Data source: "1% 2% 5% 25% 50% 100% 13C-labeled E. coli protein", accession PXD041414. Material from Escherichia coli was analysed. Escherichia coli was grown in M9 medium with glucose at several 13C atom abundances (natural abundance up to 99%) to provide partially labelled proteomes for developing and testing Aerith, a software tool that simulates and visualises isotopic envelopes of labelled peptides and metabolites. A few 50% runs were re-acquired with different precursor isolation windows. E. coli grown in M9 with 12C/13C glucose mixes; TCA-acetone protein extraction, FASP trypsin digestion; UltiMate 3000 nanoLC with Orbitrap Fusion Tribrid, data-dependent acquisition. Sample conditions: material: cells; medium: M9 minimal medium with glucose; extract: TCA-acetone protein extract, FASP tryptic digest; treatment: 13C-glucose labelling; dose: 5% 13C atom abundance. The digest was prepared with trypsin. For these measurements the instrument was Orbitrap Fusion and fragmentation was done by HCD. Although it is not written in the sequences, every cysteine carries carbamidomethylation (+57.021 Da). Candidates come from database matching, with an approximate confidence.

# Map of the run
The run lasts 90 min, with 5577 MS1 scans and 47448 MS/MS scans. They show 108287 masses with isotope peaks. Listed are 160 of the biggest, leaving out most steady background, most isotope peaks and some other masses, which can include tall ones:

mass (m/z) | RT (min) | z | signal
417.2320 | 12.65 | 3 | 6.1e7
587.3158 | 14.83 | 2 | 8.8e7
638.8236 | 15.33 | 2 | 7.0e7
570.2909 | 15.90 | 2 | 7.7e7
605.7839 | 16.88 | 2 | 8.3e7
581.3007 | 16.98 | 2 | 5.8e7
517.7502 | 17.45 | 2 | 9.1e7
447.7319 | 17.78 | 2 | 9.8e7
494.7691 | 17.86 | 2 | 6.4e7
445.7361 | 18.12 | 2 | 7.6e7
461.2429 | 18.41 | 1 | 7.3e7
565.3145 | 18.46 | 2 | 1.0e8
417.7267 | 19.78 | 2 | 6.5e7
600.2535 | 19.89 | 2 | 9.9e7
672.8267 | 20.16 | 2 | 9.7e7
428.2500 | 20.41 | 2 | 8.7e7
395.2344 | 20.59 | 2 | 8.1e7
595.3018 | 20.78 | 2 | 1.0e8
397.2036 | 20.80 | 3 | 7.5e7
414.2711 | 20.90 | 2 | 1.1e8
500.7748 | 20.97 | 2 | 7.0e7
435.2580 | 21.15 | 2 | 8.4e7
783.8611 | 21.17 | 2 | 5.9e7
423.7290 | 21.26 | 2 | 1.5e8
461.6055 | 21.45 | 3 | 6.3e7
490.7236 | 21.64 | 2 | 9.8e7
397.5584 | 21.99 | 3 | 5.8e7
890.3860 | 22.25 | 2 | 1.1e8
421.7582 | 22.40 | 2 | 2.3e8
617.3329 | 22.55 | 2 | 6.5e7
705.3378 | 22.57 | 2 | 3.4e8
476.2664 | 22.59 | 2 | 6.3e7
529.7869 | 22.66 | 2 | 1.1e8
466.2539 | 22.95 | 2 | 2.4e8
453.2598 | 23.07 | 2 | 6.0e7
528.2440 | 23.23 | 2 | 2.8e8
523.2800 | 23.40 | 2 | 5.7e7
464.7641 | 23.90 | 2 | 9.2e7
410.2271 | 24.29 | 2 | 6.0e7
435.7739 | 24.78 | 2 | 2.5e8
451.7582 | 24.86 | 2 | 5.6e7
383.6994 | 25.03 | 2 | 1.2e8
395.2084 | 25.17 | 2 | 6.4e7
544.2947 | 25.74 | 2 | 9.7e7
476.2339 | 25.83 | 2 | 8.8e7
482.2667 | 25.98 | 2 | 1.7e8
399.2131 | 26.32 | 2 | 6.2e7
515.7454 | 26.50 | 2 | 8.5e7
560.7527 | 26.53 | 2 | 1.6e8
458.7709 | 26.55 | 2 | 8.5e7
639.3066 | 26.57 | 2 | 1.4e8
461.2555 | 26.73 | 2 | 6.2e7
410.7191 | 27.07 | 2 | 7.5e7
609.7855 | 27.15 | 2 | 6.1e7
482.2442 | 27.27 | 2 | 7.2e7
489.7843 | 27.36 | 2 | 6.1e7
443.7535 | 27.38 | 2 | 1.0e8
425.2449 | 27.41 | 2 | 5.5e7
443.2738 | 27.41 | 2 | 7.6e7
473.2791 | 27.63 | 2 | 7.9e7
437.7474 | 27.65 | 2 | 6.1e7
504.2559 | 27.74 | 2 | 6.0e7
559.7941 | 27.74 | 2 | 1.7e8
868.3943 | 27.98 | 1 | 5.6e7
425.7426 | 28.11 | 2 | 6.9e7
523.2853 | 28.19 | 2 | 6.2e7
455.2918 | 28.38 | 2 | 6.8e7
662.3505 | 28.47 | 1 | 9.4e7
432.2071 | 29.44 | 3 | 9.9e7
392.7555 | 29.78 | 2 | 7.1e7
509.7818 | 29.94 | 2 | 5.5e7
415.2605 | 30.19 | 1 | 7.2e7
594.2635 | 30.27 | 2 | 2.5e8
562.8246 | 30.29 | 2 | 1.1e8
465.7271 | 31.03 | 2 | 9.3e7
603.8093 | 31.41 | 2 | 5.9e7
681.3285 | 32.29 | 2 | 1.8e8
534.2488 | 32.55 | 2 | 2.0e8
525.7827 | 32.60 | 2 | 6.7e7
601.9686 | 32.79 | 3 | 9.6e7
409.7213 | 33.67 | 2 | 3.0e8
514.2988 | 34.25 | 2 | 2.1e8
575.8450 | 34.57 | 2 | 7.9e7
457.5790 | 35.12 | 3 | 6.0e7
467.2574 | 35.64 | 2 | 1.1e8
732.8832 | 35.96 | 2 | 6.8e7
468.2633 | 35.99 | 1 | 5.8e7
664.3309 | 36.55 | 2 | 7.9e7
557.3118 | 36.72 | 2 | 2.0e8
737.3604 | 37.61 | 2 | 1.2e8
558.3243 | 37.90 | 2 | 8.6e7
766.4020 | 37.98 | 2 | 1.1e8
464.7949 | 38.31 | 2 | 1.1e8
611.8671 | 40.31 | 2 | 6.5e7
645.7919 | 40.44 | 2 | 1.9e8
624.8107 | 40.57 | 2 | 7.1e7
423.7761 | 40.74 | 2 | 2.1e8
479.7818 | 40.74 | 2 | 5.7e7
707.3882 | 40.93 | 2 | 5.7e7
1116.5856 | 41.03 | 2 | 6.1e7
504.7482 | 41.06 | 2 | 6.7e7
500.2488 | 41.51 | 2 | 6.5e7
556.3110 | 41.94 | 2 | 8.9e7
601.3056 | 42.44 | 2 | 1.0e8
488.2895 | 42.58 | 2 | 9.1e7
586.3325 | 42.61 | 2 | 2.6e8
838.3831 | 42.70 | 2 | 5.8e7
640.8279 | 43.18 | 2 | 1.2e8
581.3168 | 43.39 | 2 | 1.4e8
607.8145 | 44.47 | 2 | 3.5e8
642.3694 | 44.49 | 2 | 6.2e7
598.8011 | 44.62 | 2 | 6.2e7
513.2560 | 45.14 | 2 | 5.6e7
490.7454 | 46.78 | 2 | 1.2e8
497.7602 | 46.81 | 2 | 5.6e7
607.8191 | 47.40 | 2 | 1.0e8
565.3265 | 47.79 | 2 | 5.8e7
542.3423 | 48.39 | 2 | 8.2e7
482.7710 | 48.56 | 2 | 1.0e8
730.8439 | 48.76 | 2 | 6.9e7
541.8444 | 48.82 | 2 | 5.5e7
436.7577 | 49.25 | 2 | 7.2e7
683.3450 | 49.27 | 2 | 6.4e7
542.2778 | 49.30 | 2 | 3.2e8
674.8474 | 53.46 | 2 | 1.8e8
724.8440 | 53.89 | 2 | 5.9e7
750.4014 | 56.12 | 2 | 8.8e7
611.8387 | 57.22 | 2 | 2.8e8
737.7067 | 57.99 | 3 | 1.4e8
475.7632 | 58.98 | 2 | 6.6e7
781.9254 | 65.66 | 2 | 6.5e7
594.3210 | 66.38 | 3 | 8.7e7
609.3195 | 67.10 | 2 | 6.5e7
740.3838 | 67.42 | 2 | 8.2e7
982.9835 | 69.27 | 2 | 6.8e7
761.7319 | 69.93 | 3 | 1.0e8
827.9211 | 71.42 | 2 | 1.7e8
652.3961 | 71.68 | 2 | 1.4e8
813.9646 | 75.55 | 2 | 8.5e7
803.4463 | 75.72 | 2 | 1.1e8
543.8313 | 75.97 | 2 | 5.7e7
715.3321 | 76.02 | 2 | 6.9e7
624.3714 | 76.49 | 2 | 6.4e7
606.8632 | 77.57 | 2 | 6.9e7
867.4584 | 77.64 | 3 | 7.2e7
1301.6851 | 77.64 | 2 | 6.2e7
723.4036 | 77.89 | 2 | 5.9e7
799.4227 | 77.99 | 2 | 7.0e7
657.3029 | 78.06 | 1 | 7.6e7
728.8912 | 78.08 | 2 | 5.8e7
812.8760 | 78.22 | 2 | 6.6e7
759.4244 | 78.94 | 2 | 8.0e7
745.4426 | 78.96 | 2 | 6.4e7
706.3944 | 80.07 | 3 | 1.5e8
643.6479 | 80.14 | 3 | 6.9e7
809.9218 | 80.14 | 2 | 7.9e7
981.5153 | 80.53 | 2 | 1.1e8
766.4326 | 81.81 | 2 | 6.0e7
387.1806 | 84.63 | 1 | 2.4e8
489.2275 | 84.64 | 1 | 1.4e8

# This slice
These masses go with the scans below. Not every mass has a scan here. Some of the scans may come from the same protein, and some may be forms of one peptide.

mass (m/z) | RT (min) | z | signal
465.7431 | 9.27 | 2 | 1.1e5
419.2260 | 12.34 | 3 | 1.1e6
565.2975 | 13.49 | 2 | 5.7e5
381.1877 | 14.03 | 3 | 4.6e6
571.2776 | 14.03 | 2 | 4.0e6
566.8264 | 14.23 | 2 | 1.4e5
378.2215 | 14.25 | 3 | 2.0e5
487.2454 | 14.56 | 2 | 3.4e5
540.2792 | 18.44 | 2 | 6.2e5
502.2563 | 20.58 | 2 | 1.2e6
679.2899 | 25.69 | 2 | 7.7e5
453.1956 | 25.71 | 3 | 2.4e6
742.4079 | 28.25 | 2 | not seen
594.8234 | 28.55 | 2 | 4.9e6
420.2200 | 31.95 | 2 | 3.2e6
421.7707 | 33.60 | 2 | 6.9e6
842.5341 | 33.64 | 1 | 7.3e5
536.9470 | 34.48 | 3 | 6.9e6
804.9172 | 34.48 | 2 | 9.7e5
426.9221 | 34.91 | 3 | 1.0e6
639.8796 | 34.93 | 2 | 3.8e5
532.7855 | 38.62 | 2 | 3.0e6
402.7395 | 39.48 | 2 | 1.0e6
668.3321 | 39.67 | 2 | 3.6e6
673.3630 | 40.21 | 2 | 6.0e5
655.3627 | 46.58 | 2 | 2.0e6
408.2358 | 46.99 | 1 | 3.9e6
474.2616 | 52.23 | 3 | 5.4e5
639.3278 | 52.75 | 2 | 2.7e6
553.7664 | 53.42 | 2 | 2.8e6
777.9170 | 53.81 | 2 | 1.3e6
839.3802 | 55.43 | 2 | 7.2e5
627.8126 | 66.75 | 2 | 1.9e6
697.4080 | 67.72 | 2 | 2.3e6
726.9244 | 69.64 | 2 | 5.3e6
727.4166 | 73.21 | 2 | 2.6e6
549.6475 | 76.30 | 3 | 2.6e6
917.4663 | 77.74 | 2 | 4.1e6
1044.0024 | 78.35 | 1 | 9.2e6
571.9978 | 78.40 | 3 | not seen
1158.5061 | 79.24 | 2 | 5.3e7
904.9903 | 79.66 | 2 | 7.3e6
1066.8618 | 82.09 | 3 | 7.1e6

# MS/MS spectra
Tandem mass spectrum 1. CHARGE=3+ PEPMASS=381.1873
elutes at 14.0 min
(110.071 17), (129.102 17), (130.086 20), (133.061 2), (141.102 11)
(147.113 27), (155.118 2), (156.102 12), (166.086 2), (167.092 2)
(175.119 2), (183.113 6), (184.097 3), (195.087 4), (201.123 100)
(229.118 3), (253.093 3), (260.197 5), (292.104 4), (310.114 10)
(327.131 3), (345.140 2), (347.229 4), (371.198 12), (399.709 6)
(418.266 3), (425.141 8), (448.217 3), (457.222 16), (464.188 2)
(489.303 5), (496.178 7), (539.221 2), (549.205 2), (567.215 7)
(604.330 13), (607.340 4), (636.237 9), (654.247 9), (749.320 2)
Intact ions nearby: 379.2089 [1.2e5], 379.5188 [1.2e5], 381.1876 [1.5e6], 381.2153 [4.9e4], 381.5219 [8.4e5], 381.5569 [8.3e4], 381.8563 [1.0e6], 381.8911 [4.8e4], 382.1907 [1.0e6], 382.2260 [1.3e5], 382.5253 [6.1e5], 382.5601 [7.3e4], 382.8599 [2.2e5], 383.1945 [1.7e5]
Proposed peptides:
1) DIDGHDAASIK: 99%
Ions assigned: 147.113 = y1 | 260.197 = y2 | 347.229 = y3 | 418.266 = y4 | 489.303 = y5 | 604.330 = y6 | 371.198 = y7++ | 399.709 = y8++ | 457.222 = y9++ | 229.118 = b2 | 327.131 = b6++ | 129.102 = y1-H2O | 130.086 = y1-NH3 | 448.217 = y9-H2O++ | 201.123 = a2 | 167.092 = internal-GH-CO | 195.087 = internal-GH | 253.093 = internal-HD | 310.114 = internal-DGH | 345.140 = internal-DAAS | 425.141 = internal-DGHD | 110.071 = imm. H

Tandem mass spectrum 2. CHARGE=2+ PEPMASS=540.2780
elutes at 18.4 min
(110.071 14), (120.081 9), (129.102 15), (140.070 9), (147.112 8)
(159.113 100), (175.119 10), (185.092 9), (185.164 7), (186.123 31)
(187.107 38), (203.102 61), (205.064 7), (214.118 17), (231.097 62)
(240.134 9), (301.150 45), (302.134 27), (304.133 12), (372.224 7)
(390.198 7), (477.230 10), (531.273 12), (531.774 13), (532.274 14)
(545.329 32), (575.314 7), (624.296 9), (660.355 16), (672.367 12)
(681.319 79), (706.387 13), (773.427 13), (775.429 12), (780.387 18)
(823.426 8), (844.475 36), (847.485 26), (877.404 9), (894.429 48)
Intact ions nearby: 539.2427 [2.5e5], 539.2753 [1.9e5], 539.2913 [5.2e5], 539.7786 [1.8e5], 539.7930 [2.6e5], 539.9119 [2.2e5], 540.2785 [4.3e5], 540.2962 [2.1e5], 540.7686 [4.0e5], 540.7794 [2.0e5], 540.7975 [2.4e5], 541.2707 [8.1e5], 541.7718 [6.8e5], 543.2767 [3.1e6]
Proposed peptides:
1) QQTFIESAR: 65%
2) something else: 35%
Ions assigned: 175.119 = y1 | 575.314 = y5 | 823.426 = y7 | 531.273 = precursor-H2O++ | 531.774 = precursor-NH3++ | 120.081 = imm. F | 532.274 = precursor-NH3++ 13C
Further peaks fit a co-eluting peptide: SVNVGFSGGEK (2+), giving 147.112 = y1 | 187.107 = b2 | 301.150 = b3 | 390.198 = y4 | 477.230 = y5 | 624.296 = y6 | 681.319 = y7 | 780.387 = y8 | 894.429 = y9

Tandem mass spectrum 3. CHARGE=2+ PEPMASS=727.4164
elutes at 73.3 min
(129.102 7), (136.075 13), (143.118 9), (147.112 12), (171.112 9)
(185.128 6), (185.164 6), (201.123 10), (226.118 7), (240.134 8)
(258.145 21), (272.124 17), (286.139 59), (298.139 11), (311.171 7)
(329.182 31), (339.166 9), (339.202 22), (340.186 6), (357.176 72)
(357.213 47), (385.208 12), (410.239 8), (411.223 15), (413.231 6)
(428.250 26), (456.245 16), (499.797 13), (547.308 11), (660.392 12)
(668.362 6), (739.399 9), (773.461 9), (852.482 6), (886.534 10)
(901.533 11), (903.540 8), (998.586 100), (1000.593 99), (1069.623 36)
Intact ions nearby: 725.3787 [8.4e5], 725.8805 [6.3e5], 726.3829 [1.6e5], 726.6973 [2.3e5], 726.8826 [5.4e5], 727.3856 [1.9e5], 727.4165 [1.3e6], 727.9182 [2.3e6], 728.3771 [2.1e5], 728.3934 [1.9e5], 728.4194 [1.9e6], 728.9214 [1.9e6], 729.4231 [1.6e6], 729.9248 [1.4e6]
Proposed peptides:
1) VN(+0.98)GIAPGAILTDALK: 98%
Ions assigned: 147.112 = y1 | 547.308 = y5 | 660.392 = y6 | 901.533 = y9 | 998.586 = y10 | 499.797 = y10++ | 1069.623 = y11 | 272.124 = b3 | 385.208 = b4 | 456.245 = b5 | 129.102 = y1-H2O | 428.250 = y4-H2O | 357.213 = a4 | 226.118 = internal-APG | 286.139 = internal-N(+0.98)GI | 339.202 = internal-GIAP | 357.176 = internal-N(+0.98)GIA

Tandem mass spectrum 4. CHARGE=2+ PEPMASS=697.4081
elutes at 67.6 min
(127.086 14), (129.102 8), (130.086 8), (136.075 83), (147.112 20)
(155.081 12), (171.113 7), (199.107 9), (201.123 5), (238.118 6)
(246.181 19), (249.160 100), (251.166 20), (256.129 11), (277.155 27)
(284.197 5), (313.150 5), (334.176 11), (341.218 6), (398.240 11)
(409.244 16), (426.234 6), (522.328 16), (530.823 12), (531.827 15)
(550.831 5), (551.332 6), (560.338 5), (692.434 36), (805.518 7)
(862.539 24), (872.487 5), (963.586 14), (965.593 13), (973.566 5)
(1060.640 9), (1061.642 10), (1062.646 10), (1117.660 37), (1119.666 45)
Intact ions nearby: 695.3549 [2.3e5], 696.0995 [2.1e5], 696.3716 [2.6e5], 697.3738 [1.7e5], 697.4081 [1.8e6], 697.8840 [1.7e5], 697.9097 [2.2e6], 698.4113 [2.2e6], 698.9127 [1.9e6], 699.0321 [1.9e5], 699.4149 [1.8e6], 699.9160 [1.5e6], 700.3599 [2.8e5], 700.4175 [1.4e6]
Proposed peptides:
1) LYGPTGIGILYVK: 99%
Ions assigned: 147.112 = y1 | 246.181 = y2 | 409.244 = y3 | 522.328 = y4 | 692.434 = y6 | 805.518 = y7 | 862.539 = y8 | 963.586 = y9 | 1060.640 = y10 | 530.823 = y10++ | 1117.660 = y11 | 277.155 = b2 | 334.176 = b3 | 872.487 = b9 | 129.102 = y1-H2O | 130.086 = y1-NH3 | 249.160 = a2 | 127.086 = internal-GP-CO | 155.081 = internal-GP | 171.113 = internal-GI | 199.107 = internal-PT | 238.118 = internal-GPT-H2O | 256.129 = internal-GPT | 284.197 = internal-IGI | 313.150 = internal-GPTG | 341.218 = internal-GIGI | 426.234 = internal-PTGIG | 136.075 = imm. Y | 1061.642 = y10 13C | 1062.646 = y10 13C2

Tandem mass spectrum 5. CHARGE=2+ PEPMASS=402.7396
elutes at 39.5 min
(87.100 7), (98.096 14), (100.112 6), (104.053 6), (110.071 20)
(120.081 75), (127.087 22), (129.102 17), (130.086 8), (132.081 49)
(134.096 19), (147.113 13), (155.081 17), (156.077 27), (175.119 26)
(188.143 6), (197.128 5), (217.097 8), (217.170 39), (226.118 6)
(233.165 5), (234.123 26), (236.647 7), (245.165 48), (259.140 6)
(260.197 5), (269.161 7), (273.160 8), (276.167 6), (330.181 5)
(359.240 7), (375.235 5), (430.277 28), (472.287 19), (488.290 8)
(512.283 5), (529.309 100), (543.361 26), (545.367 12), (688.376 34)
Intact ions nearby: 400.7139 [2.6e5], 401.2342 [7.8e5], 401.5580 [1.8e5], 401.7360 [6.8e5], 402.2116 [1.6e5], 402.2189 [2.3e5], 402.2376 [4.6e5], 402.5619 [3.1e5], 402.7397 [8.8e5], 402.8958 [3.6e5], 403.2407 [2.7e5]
Proposed peptides:
1) NFLALAR: 98%
Ions assigned: 175.119 = y1 | 359.240 = y3 | 430.277 = y4 | 543.361 = y5 | 234.123 = a2 | 120.081 = imm. F

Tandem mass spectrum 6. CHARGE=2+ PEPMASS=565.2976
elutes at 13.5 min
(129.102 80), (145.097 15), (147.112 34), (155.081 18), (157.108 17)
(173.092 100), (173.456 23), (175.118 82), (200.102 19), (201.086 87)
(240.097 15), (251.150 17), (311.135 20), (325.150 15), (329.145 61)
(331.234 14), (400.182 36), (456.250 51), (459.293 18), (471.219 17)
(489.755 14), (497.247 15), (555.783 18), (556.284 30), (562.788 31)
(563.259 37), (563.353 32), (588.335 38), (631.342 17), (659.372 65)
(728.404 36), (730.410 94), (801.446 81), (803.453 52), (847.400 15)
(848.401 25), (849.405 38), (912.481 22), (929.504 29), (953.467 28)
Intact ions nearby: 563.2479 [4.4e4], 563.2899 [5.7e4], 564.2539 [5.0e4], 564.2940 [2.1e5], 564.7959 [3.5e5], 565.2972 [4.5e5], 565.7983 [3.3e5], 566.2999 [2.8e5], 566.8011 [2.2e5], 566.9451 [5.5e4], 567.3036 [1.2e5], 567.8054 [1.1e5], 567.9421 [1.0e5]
Proposed peptides:
1) AEQAAAEQALK: 99%
Ions assigned: 147.112 = y1 | 331.234 = y3 | 459.293 = y4 | 588.335 = y5 | 659.372 = y6 | 730.410 = y7 | 801.446 = y8 | 929.504 = y9 | 201.086 = b2 | 329.145 = b3 | 400.182 = b4 | 471.219 = b5 | 129.102 = y1-H2O | 912.481 = y9-NH3 | 456.250 = y9-H2O++ | 311.135 = b3-H2O | 173.092 = a2 | 556.284 = precursor-H2O++ | 200.102 = internal-QA

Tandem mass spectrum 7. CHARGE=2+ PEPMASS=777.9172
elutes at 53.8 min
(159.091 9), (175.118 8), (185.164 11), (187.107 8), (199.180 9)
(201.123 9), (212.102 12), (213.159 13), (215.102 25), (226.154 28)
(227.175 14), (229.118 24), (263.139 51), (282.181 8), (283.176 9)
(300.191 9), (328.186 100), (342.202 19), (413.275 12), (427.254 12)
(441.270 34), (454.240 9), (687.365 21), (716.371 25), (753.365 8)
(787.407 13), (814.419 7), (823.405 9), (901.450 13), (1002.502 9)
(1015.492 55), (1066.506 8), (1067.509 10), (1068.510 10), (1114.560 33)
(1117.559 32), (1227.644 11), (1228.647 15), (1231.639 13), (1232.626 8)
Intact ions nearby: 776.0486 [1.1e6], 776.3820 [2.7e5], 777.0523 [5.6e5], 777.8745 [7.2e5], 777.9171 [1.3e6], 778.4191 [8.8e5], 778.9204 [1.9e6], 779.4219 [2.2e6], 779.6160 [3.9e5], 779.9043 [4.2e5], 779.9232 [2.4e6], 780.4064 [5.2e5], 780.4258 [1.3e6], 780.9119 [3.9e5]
Proposed peptides:
1) VDILVNNAGGGGPKPF: 99%
Ions assigned: 263.139 = y2 | 716.371 = y8 | 787.407 = y9 | 901.450 = y10 | 1015.492 = y11 | 1114.560 = y12 | 1227.644 = y13 | 215.102 = b2 | 328.186 = b3 | 441.270 = b4 | 187.107 = a2 | 300.191 = a3 | 413.275 = a4 | 185.164 = internal-LV-CO | 199.180 = internal-IL-CO | 201.123 = internal-DI-CO | 212.102 = internal-GGP | 213.159 = internal-LV | 226.154 = internal-PK | 227.175 = internal-IL | 229.118 = internal-DI | 283.176 = internal-GPK | 342.202 = internal-DIL | 1228.647 = y13 13C

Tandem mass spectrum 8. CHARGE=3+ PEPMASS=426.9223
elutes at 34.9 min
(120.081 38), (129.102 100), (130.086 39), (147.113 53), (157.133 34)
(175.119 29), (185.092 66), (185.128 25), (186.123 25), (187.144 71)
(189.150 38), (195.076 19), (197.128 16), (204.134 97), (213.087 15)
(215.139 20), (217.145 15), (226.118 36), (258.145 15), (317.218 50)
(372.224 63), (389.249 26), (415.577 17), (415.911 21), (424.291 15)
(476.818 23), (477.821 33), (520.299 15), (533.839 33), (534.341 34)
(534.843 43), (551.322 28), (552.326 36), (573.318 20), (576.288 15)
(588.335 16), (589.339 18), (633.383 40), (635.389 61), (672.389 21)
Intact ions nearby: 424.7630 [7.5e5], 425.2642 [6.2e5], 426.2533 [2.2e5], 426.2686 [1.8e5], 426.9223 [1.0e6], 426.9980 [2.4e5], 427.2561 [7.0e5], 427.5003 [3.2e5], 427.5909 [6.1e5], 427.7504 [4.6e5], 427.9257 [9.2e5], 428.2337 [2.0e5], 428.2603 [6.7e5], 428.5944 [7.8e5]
Proposed peptides:
1) DPNGIRPLVLGK: 90%
Ions assigned: 147.113 = y1 | 204.134 = y2 | 317.218 = y3 | 476.818 = y9++ | 533.839 = y10++ | 213.087 = b2 | 129.102 = y1-H2O | 130.086 = y1-NH3 | 186.123 = y2-H2O | 195.076 = b2-H2O | 185.092 = a2 | 534.341 = y10++ 13C | 534.843 = y10++ 13C2

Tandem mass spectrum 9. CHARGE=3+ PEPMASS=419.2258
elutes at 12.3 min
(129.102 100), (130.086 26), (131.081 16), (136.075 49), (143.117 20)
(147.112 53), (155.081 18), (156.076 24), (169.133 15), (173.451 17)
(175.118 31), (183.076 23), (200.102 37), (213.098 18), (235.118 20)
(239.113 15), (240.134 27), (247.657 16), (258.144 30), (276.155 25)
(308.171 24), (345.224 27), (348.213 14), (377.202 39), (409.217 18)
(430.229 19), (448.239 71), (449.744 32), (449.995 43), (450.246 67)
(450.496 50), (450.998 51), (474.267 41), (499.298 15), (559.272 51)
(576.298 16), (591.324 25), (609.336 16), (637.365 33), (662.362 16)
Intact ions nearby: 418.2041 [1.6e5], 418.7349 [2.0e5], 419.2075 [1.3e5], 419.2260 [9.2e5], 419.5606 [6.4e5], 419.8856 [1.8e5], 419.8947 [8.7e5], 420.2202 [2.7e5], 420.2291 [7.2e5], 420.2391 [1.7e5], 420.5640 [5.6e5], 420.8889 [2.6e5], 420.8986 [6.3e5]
Proposed peptides:
1) GIHTLSAQATEK: 99%
Ions assigned: 147.112 = y1 | 276.155 = y2 | 377.202 = y3 | 448.239 = y4 | 576.298 = y5 | 308.171 = b3 | 409.217 = b4 | 609.336 = b6 | 129.102 = y1-H2O | 130.086 = y1-NH3 | 258.144 = y2-H2O | 430.229 = y4-H2O | 559.272 = y5-NH3 | 591.324 = b6-H2O | 662.362 = b7-H2O | 143.117 = a2

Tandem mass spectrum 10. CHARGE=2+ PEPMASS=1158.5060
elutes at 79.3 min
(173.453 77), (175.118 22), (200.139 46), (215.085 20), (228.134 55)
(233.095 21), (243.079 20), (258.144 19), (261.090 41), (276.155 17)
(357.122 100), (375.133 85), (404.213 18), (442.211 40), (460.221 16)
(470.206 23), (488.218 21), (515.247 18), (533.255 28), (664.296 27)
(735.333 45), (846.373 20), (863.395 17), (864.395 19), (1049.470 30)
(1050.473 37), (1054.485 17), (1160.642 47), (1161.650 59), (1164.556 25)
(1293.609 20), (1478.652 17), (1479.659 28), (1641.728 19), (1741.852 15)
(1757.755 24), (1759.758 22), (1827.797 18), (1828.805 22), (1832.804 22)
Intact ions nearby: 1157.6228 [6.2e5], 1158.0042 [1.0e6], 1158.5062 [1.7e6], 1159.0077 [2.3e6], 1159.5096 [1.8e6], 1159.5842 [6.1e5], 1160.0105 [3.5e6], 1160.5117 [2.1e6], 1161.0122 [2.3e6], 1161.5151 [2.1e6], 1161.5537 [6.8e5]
Proposed peptides: no confident match

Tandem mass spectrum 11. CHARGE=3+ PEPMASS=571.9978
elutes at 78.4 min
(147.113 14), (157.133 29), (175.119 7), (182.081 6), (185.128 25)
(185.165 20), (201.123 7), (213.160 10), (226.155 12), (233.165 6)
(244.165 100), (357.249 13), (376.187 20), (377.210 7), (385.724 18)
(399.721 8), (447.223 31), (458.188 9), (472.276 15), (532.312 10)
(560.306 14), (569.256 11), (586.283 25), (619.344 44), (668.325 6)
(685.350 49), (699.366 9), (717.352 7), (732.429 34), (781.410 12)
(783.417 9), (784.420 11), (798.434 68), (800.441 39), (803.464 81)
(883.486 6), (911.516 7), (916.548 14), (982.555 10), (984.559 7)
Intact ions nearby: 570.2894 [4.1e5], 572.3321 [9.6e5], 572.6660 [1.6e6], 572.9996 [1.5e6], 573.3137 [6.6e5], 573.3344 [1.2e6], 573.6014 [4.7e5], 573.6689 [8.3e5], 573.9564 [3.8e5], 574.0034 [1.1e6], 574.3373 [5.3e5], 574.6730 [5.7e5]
Proposed peptides:
1) VLKDDNLLALFDIPK: 99%
Ions assigned: 147.113 = y1 | 244.165 = y2 | 357.249 = y3 | 472.276 = y4 | 619.344 = y5 | 732.429 = y6 | 803.464 = y7 | 916.548 = y8 | 213.160 = b2 | 685.350 = b6 | 798.434 = b7 | 399.721 = b7++ | 911.516 = b8 | 982.555 = b9 | 226.155 = y2-H2O | 668.325 = b6-NH3 | 781.410 = b7-NH3 | 185.165 = a2 | 157.133 = internal-LA-CO | 185.128 = internal-LA | 376.187 = internal-LFD | 447.223 = internal-ALFD | 458.188 = internal-DDNL

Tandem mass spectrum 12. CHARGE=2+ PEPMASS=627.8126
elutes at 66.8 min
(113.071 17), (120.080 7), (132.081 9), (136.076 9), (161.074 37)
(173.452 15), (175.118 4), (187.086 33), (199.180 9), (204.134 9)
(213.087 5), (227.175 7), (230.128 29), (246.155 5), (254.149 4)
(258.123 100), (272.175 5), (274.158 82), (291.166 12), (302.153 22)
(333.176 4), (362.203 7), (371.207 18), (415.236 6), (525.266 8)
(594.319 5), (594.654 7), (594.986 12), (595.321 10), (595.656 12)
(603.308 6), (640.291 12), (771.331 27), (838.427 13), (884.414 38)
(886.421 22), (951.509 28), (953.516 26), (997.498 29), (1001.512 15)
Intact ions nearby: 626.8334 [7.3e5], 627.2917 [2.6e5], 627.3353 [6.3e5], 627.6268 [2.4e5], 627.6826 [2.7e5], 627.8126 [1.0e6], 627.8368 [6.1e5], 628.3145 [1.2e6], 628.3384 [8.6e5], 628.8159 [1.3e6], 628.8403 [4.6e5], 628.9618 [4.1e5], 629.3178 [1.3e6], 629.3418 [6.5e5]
Proposed peptides:
1) AWILMDYASGK: 99%
Ions assigned: 204.134 = y2 | 291.166 = y3 | 362.203 = y4 | 525.266 = y5 | 640.291 = y6 | 771.331 = y7 | 884.414 = y8 | 997.498 = y9 | 258.123 = b2 | 371.207 = b3 | 230.128 = a2 | 199.180 = internal-IL-CO | 227.175 = internal-IL | 136.076 = imm. Y

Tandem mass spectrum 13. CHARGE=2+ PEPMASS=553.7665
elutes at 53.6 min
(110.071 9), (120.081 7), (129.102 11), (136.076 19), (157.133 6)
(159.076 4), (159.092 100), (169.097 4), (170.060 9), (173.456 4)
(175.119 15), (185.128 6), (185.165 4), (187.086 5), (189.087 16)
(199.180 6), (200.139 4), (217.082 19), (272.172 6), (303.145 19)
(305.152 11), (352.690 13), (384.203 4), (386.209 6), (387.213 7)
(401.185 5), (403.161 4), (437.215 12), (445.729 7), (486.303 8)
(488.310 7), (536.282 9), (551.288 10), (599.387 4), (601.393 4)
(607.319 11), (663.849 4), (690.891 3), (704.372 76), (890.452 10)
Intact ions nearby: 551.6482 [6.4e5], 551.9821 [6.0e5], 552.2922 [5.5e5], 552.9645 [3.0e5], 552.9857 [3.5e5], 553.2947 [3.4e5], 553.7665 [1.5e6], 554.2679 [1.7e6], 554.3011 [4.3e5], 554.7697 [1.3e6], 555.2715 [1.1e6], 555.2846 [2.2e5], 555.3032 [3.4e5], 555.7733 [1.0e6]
Proposed peptides:
1) SEWPAVFDR: 99%
Ions assigned: 175.119 = y1 | 437.215 = y3 | 536.282 = y4 | 607.319 = y5 | 704.372 = y6 | 352.690 = y6++ | 890.452 = y7 | 445.729 = y7++ | 217.082 = b2 | 403.161 = b3 | 189.087 = a2 | 169.097 = internal-PA | 120.081 = imm. F | 159.092 = imm. W

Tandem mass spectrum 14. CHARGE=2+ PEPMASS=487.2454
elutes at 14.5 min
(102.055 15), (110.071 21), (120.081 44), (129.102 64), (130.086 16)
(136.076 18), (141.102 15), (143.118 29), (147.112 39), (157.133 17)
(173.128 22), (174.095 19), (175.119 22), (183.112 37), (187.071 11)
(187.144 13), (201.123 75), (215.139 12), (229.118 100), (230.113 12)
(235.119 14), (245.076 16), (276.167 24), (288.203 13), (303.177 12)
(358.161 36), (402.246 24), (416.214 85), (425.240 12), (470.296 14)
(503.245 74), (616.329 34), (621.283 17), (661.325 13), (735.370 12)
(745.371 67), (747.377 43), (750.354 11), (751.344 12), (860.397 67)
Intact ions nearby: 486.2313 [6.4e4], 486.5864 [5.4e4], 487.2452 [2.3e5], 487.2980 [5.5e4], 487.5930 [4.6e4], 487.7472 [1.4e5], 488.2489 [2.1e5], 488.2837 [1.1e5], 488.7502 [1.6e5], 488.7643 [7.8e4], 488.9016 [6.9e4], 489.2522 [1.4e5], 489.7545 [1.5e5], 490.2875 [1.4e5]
Proposed peptides:
1) LDEISPGDK: 99%
Ions assigned: 147.112 = y1 | 416.214 = y4 | 503.245 = y5 | 616.329 = y6 | 745.371 = y7 | 860.397 = y8 | 229.118 = b2 | 358.161 = b3 | 129.102 = y1-H2O | 130.086 = y1-NH3 | 201.123 = a2 | 245.076 = internal-DE | 102.055 = imm. E

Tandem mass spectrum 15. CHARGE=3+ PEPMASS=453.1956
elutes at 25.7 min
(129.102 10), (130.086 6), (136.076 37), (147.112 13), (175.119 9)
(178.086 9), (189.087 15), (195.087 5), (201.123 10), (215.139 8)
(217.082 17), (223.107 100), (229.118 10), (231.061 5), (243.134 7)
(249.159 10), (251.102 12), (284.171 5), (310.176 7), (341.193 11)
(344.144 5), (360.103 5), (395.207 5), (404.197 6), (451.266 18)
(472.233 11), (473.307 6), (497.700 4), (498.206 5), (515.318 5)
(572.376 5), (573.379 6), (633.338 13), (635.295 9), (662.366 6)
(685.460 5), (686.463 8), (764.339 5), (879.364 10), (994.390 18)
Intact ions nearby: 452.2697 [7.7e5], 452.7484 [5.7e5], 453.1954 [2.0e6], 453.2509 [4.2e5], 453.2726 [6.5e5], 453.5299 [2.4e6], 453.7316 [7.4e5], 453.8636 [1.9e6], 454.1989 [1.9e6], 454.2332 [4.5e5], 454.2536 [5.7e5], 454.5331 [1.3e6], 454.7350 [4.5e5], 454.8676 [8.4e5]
Proposed peptides:
1) SYIDDEYMGHK: 99%
Ions assigned: 147.112 = y1 | 284.171 = y2 | 341.193 = y3 | 472.233 = y4 | 635.295 = y5 | 764.339 = y6 | 879.364 = y7 | 994.390 = y8 | 497.700 = y8++ | 251.102 = b2 | 129.102 = y1-H2O | 130.086 = y1-NH3 | 223.107 = a2 | 195.087 = internal-GH | 201.123 = internal-ID-CO | 229.118 = internal-ID | 231.061 = internal-DD | 344.144 = internal-IDD | 360.103 = internal-DDE | 136.076 = imm. Y | 498.206 = y8++ 13C

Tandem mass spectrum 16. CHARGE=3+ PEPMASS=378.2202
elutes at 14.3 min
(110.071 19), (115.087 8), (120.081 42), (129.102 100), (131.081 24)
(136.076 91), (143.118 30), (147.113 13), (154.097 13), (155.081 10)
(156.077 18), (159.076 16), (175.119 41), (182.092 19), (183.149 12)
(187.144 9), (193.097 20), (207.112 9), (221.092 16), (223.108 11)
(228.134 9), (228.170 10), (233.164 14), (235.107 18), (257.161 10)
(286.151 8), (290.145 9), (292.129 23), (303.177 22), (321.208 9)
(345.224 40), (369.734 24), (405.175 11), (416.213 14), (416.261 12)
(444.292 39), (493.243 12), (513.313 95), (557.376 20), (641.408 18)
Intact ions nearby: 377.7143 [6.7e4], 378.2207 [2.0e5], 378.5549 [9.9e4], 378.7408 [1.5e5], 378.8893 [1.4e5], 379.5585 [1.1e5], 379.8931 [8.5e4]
Proposed peptides:
1) TGYAVKPIAGR: 99%
Ions assigned: 175.119 = y1 | 303.177 = y3 | 416.261 = y4 | 513.313 = y5 | 257.161 = y5++ | 641.408 = y6 | 321.208 = y6++ | 159.076 = b2 | 286.151 = y3-NH3 | 131.081 = a2 | 292.129 = internal-GYA | 136.076 = imm. Y

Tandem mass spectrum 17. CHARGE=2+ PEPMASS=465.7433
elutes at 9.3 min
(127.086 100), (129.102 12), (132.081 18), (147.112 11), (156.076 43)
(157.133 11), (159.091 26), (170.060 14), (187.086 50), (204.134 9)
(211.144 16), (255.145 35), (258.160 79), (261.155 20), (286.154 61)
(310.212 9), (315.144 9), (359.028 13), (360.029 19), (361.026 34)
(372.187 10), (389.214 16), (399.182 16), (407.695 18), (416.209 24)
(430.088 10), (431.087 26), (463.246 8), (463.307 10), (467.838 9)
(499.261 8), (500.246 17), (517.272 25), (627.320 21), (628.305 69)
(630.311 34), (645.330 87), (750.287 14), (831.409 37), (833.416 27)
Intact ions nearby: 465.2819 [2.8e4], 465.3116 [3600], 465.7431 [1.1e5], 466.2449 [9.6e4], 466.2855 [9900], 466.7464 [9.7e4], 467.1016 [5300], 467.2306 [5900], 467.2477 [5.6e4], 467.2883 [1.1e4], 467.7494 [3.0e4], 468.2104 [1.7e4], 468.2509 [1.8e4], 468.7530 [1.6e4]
Proposed peptides:
1) VWQQQGGK: 99%
Ions assigned: 147.112 = y1 | 204.134 = y2 | 261.155 = y3 | 389.214 = y4 | 517.272 = y5 | 645.330 = y6 | 831.409 = y7 | 416.209 = y7++ | 286.154 = b2 | 129.102 = y1-H2O | 372.187 = y4-NH3 | 500.246 = y5-NH3 | 628.305 = y6-NH3 | 407.695 = y7-NH3++ | 258.160 = a2 | 315.144 = internal-WQ | 159.091 = imm. W

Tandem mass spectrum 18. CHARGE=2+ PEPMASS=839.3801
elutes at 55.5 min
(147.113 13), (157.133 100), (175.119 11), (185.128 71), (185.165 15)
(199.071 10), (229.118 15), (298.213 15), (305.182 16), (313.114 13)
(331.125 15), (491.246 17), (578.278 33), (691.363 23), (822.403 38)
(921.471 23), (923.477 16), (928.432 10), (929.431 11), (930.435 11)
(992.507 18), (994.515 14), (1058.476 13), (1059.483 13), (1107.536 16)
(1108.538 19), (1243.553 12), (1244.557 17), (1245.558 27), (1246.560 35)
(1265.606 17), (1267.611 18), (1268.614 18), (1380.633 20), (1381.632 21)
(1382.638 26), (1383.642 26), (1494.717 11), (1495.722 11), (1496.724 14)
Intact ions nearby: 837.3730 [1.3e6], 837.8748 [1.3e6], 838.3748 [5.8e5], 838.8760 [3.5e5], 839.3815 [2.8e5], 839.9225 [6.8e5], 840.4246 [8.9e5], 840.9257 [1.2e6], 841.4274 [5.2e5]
Proposed peptides: unidentified

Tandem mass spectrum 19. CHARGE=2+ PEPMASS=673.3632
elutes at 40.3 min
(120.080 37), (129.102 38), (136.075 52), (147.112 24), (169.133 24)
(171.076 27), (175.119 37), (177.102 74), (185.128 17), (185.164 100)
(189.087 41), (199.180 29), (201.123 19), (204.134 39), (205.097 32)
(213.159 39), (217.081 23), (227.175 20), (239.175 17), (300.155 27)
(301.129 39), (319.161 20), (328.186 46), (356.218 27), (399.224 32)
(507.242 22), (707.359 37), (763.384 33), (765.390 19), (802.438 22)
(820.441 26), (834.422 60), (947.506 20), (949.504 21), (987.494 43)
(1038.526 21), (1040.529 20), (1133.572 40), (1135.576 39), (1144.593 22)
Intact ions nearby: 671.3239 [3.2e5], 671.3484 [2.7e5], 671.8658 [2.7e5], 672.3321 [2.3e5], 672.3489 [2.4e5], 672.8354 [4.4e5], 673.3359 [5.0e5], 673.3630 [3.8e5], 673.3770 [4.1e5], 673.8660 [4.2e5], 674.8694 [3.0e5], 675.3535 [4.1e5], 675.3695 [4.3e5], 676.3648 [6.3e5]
Proposed peptides:
1) LVDALASSAEIEK: 99%
Ions assigned: 147.112 = y1 | 763.384 = y7 | 834.422 = y8 | 947.506 = y9 | 1133.572 = y11 | 213.159 = b2 | 328.186 = b3 | 399.224 = b4 | 129.102 = y1-H2O | 185.164 = a2 | 300.155 = internal-DAL

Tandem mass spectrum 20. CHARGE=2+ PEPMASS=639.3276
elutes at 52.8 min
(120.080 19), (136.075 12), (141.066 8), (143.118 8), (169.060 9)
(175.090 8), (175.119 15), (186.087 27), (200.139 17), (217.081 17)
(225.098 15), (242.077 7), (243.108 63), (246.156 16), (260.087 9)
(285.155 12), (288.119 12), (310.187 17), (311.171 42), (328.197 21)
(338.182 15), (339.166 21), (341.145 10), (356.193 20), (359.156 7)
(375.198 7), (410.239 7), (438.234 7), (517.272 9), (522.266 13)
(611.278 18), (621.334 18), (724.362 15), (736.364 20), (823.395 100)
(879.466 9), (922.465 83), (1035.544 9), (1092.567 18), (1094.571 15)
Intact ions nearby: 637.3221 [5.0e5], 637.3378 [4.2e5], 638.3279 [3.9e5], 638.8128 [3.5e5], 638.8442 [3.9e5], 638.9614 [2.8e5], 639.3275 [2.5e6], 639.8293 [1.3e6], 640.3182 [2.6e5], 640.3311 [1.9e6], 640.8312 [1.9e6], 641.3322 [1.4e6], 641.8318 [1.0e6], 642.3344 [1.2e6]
Proposed peptides:
1) ANGLVSDVFEAR: 99%
Ions assigned: 175.119 = y1 | 246.156 = y2 | 375.198 = y3 | 522.266 = y4 | 621.334 = y5 | 736.364 = y6 | 823.395 = y7 | 922.465 = y8 | 1035.544 = y9 | 1092.567 = y10 | 186.087 = b2 | 243.108 = b3 | 356.193 = b4 | 169.060 = b2-NH3 | 225.098 = b3-H2O | 338.182 = b4-H2O | 339.166 = b4-NH3 | 438.234 = b5-NH3 | 328.197 = a4 | 285.155 = internal-NGL | 120.080 = imm. F

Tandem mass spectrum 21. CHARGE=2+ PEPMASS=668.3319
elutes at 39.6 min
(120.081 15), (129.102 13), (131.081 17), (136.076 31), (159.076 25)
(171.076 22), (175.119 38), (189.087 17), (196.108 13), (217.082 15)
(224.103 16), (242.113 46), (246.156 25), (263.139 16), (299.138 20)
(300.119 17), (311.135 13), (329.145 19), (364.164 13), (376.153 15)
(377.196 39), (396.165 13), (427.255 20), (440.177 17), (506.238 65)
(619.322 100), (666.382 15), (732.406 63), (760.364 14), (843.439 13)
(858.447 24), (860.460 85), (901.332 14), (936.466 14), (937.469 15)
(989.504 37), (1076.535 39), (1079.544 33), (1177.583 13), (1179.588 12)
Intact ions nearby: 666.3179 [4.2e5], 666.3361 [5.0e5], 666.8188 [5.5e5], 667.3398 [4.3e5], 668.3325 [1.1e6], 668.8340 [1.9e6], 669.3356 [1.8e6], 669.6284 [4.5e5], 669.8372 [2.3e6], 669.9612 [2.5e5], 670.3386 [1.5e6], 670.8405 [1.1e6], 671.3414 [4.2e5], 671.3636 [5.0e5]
Proposed peptides:
1) GTTSEQIIEMAR: 99%
Ions assigned: 175.119 = y1 | 246.156 = y2 | 377.196 = y3 | 506.238 = y4 | 619.322 = y5 | 732.406 = y6 | 860.460 = y7 | 989.504 = y8 | 1076.535 = y9 | 1177.583 = y10 | 159.076 = b2 | 843.439 = y7-NH3 | 242.113 = b3-H2O | 329.145 = b4-H2O | 131.081 = a2 | 171.076 = internal-TS-H2O | 189.087 = internal-TS | 217.082 = internal-SE

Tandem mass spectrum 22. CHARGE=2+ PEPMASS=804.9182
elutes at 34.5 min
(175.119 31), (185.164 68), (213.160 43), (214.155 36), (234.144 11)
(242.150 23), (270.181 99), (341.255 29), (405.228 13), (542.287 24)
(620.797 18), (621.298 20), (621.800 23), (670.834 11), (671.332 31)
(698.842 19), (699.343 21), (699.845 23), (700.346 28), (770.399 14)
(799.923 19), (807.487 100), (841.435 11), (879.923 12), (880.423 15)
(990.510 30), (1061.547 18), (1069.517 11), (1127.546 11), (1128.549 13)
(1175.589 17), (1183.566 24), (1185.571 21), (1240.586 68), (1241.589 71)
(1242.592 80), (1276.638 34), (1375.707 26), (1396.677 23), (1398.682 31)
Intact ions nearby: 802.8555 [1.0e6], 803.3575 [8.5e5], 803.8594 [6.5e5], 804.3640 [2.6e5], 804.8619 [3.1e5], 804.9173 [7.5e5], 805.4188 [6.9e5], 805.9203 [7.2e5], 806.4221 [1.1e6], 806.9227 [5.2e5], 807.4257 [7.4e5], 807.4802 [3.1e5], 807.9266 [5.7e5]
Proposed peptides:
1) VIGVGGGGGNAVEHMVR: 99%
Ions assigned: 175.119 = y1 | 405.228 = y3 | 542.287 = y4 | 671.332 = y5 | 770.399 = y6 | 841.435 = y7 | 1069.517 = y10 | 1183.566 = y12 | 1240.586 = y13 | 620.797 = y13++ | 1396.677 = y15 | 698.842 = y15++ | 213.160 = b2 | 270.181 = b3 | 185.164 = a2 | 621.298 = y13++ 13C | 621.800 = y13++ 13C2 | 699.343 = y15++ 13C | 699.845 = y15++ 13C2 | 700.346 = y15++ 13C3 | 1241.589 = y13 13C | 1242.592 = y13 13C2

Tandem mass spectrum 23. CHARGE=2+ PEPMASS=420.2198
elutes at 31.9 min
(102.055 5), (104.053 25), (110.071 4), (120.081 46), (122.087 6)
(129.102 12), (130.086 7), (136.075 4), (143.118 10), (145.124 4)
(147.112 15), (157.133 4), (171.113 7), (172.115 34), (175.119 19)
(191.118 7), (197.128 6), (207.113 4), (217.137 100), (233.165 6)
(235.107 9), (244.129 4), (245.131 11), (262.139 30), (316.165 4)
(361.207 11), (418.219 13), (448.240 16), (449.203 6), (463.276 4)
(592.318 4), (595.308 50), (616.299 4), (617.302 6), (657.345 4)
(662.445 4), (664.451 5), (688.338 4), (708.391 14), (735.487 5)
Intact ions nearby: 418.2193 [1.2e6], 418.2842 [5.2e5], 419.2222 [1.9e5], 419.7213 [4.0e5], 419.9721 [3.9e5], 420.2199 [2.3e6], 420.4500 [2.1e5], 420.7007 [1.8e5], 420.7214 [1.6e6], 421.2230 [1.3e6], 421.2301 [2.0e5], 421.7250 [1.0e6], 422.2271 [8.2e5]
Proposed peptides:
1) MIFSVDK: 99%
Ions assigned: 147.112 = y1 | 262.139 = y2 | 361.207 = y3 | 448.240 = y4 | 595.308 = y5 | 708.391 = y6 | 245.131 = b2 | 129.102 = y1-H2O | 130.086 = y1-NH3 | 244.129 = y2-H2O | 217.137 = a2 | 207.113 = internal-FS-CO | 235.107 = internal-FS | 449.203 = internal-FSVD | 104.053 = imm. M | 120.081 = imm. F

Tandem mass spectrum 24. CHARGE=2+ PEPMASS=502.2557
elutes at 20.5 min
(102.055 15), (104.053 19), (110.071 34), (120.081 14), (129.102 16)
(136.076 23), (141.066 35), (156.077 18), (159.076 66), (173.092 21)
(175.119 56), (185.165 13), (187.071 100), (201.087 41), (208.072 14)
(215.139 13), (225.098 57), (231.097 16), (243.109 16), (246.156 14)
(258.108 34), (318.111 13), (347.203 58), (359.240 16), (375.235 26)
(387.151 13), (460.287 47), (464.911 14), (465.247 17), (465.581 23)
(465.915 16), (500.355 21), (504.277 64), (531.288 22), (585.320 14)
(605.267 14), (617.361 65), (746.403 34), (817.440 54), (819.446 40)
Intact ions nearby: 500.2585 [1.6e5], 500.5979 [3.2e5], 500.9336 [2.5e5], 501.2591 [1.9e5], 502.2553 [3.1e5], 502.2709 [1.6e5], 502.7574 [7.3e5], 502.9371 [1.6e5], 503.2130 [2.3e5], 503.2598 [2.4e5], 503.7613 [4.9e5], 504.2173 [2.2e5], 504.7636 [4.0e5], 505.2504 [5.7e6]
Proposed peptides:
1) GEAEIESIR: 99%
Ions assigned: 175.119 = y1 | 375.235 = y3 | 504.277 = y4 | 617.361 = y5 | 746.403 = y6 | 817.440 = y7 | 187.071 = b2 | 258.108 = b3 | 387.151 = b4 | 159.076 = a2 | 173.092 = internal-EA-CO | 201.087 = internal-EA | 102.055 = imm. E

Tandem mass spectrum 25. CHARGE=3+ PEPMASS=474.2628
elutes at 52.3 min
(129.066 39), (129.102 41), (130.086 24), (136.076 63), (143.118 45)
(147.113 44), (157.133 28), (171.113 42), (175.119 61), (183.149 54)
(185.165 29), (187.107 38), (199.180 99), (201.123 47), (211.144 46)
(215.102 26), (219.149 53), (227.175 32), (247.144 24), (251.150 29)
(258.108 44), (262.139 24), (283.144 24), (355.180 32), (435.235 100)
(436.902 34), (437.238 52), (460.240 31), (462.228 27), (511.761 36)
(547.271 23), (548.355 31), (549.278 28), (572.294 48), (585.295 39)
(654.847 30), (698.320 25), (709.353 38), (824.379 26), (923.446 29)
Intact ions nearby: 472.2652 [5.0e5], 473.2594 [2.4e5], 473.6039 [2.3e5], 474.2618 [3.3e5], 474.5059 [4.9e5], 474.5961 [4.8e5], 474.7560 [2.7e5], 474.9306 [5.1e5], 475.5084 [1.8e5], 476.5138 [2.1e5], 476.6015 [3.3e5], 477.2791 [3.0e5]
Proposed peptides:
1) LPLVHLHWYDK: 90%
Ions assigned: 147.113 = y1 | 262.139 = y2 | 549.278 = y8++ | 211.144 = b2 | 129.102 = y1-H2O | 130.086 = y1-NH3 | 183.149 = a2 | 136.076 = imm. Y

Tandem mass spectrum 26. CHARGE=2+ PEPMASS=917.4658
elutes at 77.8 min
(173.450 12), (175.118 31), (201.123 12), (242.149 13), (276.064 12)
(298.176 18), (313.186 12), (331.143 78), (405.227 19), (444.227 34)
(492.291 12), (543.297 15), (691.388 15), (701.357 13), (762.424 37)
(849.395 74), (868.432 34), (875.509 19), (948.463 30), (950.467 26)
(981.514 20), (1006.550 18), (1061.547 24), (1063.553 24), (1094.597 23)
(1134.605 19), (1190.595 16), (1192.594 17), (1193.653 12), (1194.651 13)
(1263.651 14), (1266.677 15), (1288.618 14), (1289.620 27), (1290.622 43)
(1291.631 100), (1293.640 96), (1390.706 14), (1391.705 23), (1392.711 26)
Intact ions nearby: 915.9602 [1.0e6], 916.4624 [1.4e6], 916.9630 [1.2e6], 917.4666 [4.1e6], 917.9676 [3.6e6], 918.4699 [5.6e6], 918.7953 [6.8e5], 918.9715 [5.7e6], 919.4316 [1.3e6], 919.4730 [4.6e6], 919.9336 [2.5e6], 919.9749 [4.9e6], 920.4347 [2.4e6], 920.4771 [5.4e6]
Proposed peptides:
1) MAQLVTELVPTMDMVR: 99%
Ions assigned: 175.118 = y1 | 405.227 = y3 | 849.395 = y7 | 948.463 = y8 | 1061.547 = y9 | 1190.595 = y10 | 1291.631 = y11 | 1390.706 = y12 | 331.143 = b3 | 444.227 = b4 | 543.297 = b5 | 201.123 = internal-VT | 242.149 = internal-QL | 298.176 = internal-VPT | 313.186 = internal-AQL | 1391.705 = y12 13C | 1392.711 = y12 13C2

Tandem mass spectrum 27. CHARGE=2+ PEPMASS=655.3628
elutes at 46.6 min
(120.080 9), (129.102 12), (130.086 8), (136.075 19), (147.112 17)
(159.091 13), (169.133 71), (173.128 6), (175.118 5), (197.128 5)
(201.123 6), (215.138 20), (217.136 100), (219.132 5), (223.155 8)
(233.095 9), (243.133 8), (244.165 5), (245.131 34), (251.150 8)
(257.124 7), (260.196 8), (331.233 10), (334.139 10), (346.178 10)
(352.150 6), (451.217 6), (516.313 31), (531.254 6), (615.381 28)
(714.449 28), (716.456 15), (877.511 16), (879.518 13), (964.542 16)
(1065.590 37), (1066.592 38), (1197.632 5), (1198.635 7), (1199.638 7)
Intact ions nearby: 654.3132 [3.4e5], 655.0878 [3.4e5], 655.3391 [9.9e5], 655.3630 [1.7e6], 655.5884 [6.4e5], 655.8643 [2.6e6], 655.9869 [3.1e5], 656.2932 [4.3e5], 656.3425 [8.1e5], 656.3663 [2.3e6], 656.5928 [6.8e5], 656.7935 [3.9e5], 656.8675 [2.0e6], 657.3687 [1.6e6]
Proposed peptides:
1) IMTSYVVGQALK: 99%
Ions assigned: 147.112 = y1 | 260.196 = y2 | 331.233 = y3 | 516.313 = y5 | 615.381 = y6 | 714.449 = y7 | 877.511 = y8 | 964.542 = y9 | 1065.590 = y10 | 245.131 = b2 | 346.178 = b3 | 129.102 = y1-H2O | 130.086 = y1-NH3 | 217.136 = a2 | 233.095 = internal-MT | 257.124 = internal-GQA | 334.139 = internal-TSY-H2O | 352.150 = internal-TSY | 451.217 = internal-TSYV | 136.075 = imm. Y | 1066.592 = y10 13C

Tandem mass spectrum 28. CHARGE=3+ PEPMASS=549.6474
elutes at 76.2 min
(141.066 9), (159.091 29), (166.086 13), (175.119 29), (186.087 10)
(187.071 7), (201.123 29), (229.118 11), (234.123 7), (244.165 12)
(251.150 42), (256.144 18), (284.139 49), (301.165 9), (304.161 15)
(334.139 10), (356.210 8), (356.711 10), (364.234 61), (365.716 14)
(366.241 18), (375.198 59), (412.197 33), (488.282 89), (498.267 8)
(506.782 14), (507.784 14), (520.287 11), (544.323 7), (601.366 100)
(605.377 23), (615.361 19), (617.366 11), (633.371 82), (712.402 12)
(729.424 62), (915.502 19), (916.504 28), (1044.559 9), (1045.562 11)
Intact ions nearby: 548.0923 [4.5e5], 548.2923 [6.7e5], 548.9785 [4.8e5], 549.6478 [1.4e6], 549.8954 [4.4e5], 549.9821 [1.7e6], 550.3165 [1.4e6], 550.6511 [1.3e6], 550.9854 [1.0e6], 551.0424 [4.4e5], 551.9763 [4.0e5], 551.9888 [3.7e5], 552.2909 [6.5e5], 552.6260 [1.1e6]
Proposed peptides:
1) LHLPTAPWQLLAER at M+2: 99%
Ions assigned: 175.119 = y1 | 304.161 = y2 | 375.198 = y3 | 488.282 = y4 | 601.366 = y5 | 729.424 = y6 | 915.502 = y7 | 506.782 = y8++ | 251.150 = b2 | 364.234 = b3 | 633.371 = b6 | 365.716 = b7++ | 916.504 = b8 | 1044.559 = b9 | 356.210 = y6-H2O++ | 498.267 = y8-NH3++ | 544.323 = b5-H2O | 615.361 = b6-H2O | 356.711 = b7-H2O++ | 605.377 = a6 | 256.144 = internal-PW-CO | 284.139 = internal-PW | 412.197 = internal-PWQ | 159.091 = imm. W | 1045.562 = b9 13C

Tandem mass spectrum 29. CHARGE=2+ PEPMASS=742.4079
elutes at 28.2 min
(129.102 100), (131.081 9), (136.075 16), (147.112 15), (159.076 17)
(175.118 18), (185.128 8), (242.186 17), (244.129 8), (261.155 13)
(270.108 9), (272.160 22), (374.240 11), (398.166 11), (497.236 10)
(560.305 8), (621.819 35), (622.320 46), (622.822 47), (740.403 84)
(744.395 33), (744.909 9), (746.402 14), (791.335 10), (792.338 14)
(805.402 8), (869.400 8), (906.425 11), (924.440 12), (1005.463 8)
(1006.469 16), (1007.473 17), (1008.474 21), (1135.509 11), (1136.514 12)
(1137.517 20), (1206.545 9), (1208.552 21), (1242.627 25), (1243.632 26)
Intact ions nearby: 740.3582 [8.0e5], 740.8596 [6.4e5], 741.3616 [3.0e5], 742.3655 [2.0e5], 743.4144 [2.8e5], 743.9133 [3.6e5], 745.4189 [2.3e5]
Proposed peptides:
1) LKPGDQVSVADLNK: 90%
Ions assigned: 147.112 = y1 | 261.155 = y2 | 374.240 = y3 | 560.305 = y5 | 746.402 = y7 | 1242.627 = y12 | 621.819 = y12++ | 242.186 = b2 | 129.102 = y1-H2O | 244.129 = y2-NH3 | 622.320 = b6-NH3 | 270.108 = internal-PGD | 398.166 = internal-PGDQ | 497.236 = internal-PGDQV | 1243.632 = y12 13C

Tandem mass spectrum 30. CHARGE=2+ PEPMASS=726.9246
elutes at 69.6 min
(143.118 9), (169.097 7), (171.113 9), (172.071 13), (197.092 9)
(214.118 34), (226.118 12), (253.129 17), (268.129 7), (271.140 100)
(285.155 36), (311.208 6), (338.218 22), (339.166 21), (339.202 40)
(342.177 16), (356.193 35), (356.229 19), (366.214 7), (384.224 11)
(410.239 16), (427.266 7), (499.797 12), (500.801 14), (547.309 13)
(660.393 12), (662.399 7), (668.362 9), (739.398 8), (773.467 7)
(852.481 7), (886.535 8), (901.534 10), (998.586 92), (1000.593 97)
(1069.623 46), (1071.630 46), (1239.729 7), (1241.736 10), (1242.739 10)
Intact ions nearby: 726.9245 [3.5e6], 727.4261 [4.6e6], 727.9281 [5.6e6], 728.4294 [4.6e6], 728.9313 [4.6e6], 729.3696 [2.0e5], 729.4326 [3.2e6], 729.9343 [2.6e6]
Against scan 3, the neutral mass is about 0.98 Da lighter. The peaks in common include that scan's y5, y6, y9, y10, y10++ and y11. Shifted by that mass: that scan's b3 to 271.140, b4 to 384.224.
Proposed peptides:
1) VNGIAPGAILTDALK: 99%
Ions assigned: 547.309 = y5 | 660.393 = y6 | 901.534 = y9 | 998.586 = y10 | 499.797 = y10++ | 1069.623 = y11 | 1239.729 = y13 | 214.118 = b2 | 271.140 = b3 | 384.224 = b4 | 197.092 = b2-NH3 | 253.129 = b3-H2O | 366.214 = b4-H2O | 356.229 = a4 | 143.118 = internal-GI-CO | 169.097 = internal-AP | 171.113 = internal-GI | 172.071 = internal-NG | 226.118 = internal-APG | 285.155 = internal-NGI | 339.202 = internal-GIAP | 356.193 = internal-NGIA

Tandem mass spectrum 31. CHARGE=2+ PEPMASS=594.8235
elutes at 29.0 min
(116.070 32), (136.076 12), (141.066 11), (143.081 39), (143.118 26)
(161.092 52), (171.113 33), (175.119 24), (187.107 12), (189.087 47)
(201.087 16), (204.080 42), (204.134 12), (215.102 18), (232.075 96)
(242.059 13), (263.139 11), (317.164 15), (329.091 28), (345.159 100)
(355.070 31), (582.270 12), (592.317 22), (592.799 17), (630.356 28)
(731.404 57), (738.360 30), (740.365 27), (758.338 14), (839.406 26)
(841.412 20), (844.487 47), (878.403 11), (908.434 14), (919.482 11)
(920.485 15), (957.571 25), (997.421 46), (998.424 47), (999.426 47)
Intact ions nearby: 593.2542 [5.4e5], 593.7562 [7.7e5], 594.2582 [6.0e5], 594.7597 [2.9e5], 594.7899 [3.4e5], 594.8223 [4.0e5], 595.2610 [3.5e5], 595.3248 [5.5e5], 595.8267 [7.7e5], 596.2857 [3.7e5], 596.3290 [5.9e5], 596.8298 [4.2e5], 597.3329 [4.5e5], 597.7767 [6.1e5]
Proposed peptides:
1) CAIITGAGAGIGK: 90%
Ions assigned: 204.134 = y2 | 630.356 = y8 | 731.404 = y9 | 844.487 = y10 | 957.571 = y11 | 232.075 = b2 | 345.159 = b3 | 187.107 = y2-NH3 | 204.080 = a2 | 317.164 = a3

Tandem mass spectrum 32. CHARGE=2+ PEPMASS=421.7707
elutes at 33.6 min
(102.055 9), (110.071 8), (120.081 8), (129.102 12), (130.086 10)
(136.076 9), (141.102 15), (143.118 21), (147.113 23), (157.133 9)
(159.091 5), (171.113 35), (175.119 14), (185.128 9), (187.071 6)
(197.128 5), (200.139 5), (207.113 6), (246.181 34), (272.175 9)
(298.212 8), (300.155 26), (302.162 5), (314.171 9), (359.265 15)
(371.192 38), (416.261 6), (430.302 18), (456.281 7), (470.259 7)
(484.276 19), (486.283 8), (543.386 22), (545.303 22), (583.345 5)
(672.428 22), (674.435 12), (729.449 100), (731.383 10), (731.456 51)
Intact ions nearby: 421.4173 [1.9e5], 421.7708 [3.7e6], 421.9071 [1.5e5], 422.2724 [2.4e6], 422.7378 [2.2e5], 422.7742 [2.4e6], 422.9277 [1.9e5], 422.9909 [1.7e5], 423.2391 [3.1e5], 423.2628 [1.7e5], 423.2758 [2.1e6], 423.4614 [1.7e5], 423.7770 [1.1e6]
Proposed peptides:
1) LGELAIVK: 99%
Ions assigned: 147.113 = y1 | 246.181 = y2 | 359.265 = y3 | 430.302 = y4 | 543.386 = y5 | 672.428 = y6 | 729.449 = y7 | 171.113 = b2 | 300.155 = b3 | 484.276 = b5 | 129.102 = y1-H2O | 130.086 = y1-NH3 | 143.118 = a2 | 456.281 = a5 | 157.133 = internal-LA-CO | 185.128 = internal-LA | 187.071 = internal-GE | 298.212 = internal-LAI | 314.171 = internal-ELA | 371.192 = internal-GELA | 102.055 = imm. E

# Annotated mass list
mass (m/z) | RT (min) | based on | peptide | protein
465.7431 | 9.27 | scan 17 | VWQQQGGK | fabD
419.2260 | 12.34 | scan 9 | GIHTLSAQATEK | sufS
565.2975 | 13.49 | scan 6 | AEQAAAEQALK | rnc
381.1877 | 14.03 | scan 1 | DIDGHDAASIK | tktA
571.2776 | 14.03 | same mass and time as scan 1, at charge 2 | DIDGHDAASIK | tktA
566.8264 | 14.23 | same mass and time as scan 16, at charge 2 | TGYAVKPIAGR | gss
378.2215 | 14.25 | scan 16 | TGYAVKPIAGR | gss
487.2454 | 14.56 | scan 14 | LDEISPGDK | rnc
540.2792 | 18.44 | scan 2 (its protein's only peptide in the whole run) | QQTFIESAR (uncertain) | gsiD, if the peptide is right (rests on one peptide)
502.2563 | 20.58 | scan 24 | GEAEIESIR | cydD
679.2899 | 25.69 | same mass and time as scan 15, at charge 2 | SYIDDEYMGHK | gss
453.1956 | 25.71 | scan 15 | SYIDDEYMGHK | gss
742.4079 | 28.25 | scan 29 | LKPGDQVSVADLNK | dacC
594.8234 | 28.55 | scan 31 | CAIITGAGAGIGK | hdhA
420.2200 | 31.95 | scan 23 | MIFSVDK | sufS
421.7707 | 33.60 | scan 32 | LGELAIVK | purK
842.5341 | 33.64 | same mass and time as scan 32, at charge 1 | LGELAIVK | purK
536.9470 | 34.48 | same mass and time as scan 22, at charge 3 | VIGVGGGGGNAVEHMVR | ftsZ
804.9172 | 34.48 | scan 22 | VIGVGGGGGNAVEHMVR | ftsZ
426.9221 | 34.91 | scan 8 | DPNGIRPLVLGK | purF
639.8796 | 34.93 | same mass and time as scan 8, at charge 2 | DPNGIRPLVLGK | purF
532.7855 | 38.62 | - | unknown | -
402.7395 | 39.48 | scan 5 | NFLALAR | cydD
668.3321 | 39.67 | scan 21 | GTTSEQIIEMAR | purF
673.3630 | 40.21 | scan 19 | LVDALASSAEIEK | sppA
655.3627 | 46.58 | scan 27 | IMTSYVVGQALK | dacC
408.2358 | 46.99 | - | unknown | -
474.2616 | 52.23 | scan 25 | LPLVHLHWYDK | purK
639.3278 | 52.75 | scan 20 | ANGLVSDVFEAR | purF
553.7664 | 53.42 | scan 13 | SEWPAVFDR | purK
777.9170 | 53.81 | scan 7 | VDILVNNAGGGGPKPF | hdhA
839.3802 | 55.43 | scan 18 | unknown | -
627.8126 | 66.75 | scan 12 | AWILMDYASGK | dacC
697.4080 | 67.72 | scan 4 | LYGPTGIGILYVK | sufS
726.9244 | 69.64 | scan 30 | VNGIAPGAILTDALK | hdhA
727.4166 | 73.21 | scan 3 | VN(+0.98)GIAPGAILTDALK | hdhA
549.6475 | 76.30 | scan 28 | LHLPTAPWQLLAER at M+2 | purK
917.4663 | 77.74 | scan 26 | MAQLVTELVPTMDMVR | hemL
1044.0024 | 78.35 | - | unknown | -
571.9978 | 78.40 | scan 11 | VLKDDNLLALFDIPK | gss
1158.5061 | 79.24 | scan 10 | unknown | -
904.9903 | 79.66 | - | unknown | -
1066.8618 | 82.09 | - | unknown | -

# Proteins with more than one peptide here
- Scans 3, 7, 30 and 31: 3 peptides of 7alpha-hydroxysteroid dehydrogenase (hdhA, P0AET9). These scans cover residues 13-25, 89-104 and 184-198 of its 255 residues.
- Scans 4, 9 and 23: 3 peptides of Cysteine desulfurase (sufS, P77444). These scans cover residues 1-7, 57-68 and 227-239 of its 406 residues.
- Scans 5 and 24: 2 peptides of Glutathione/L-cysteine transport system ATP-binding/permease protein CydD (cydD, P29018). These scans cover residues 194-200 and 221-229 of its 588 residues.
- Scans 6 and 14: 2 peptides of Ribonuclease 3 (rnc, P0A7Y2). These scans cover residues 144-152 and 211-221 of its 226 residues.
- Scans 8, 20 and 21: 3 peptides of Amidophosphoribosyltransferase (purF, P0AG16). These scans cover residues 48-59, 184-195 and 373-384 of its 505 residues.
- Scans 11, 15 and 16: 3 peptides of Bifunctional glutathionylspermidine synthetase/amidase (gss, P0AES0). These scans cover residues 46-56, 281-295 and 528-538 of its 619 residues.
- Scans 12, 27 and 29: 3 peptides of D-alanyl-D-alanine carboxypeptidase DacC (dacC, P08506). These scans cover residues 41-51, 70-81 and 113-126 of its 400 residues.
- Scans 13, 25, 28 and 32: 4 peptides of N5-carboxyaminoimidazole ribonucleotide synthase (purK, P09029). These scans cover residues 90-120 and 297-307 of its 355 residues.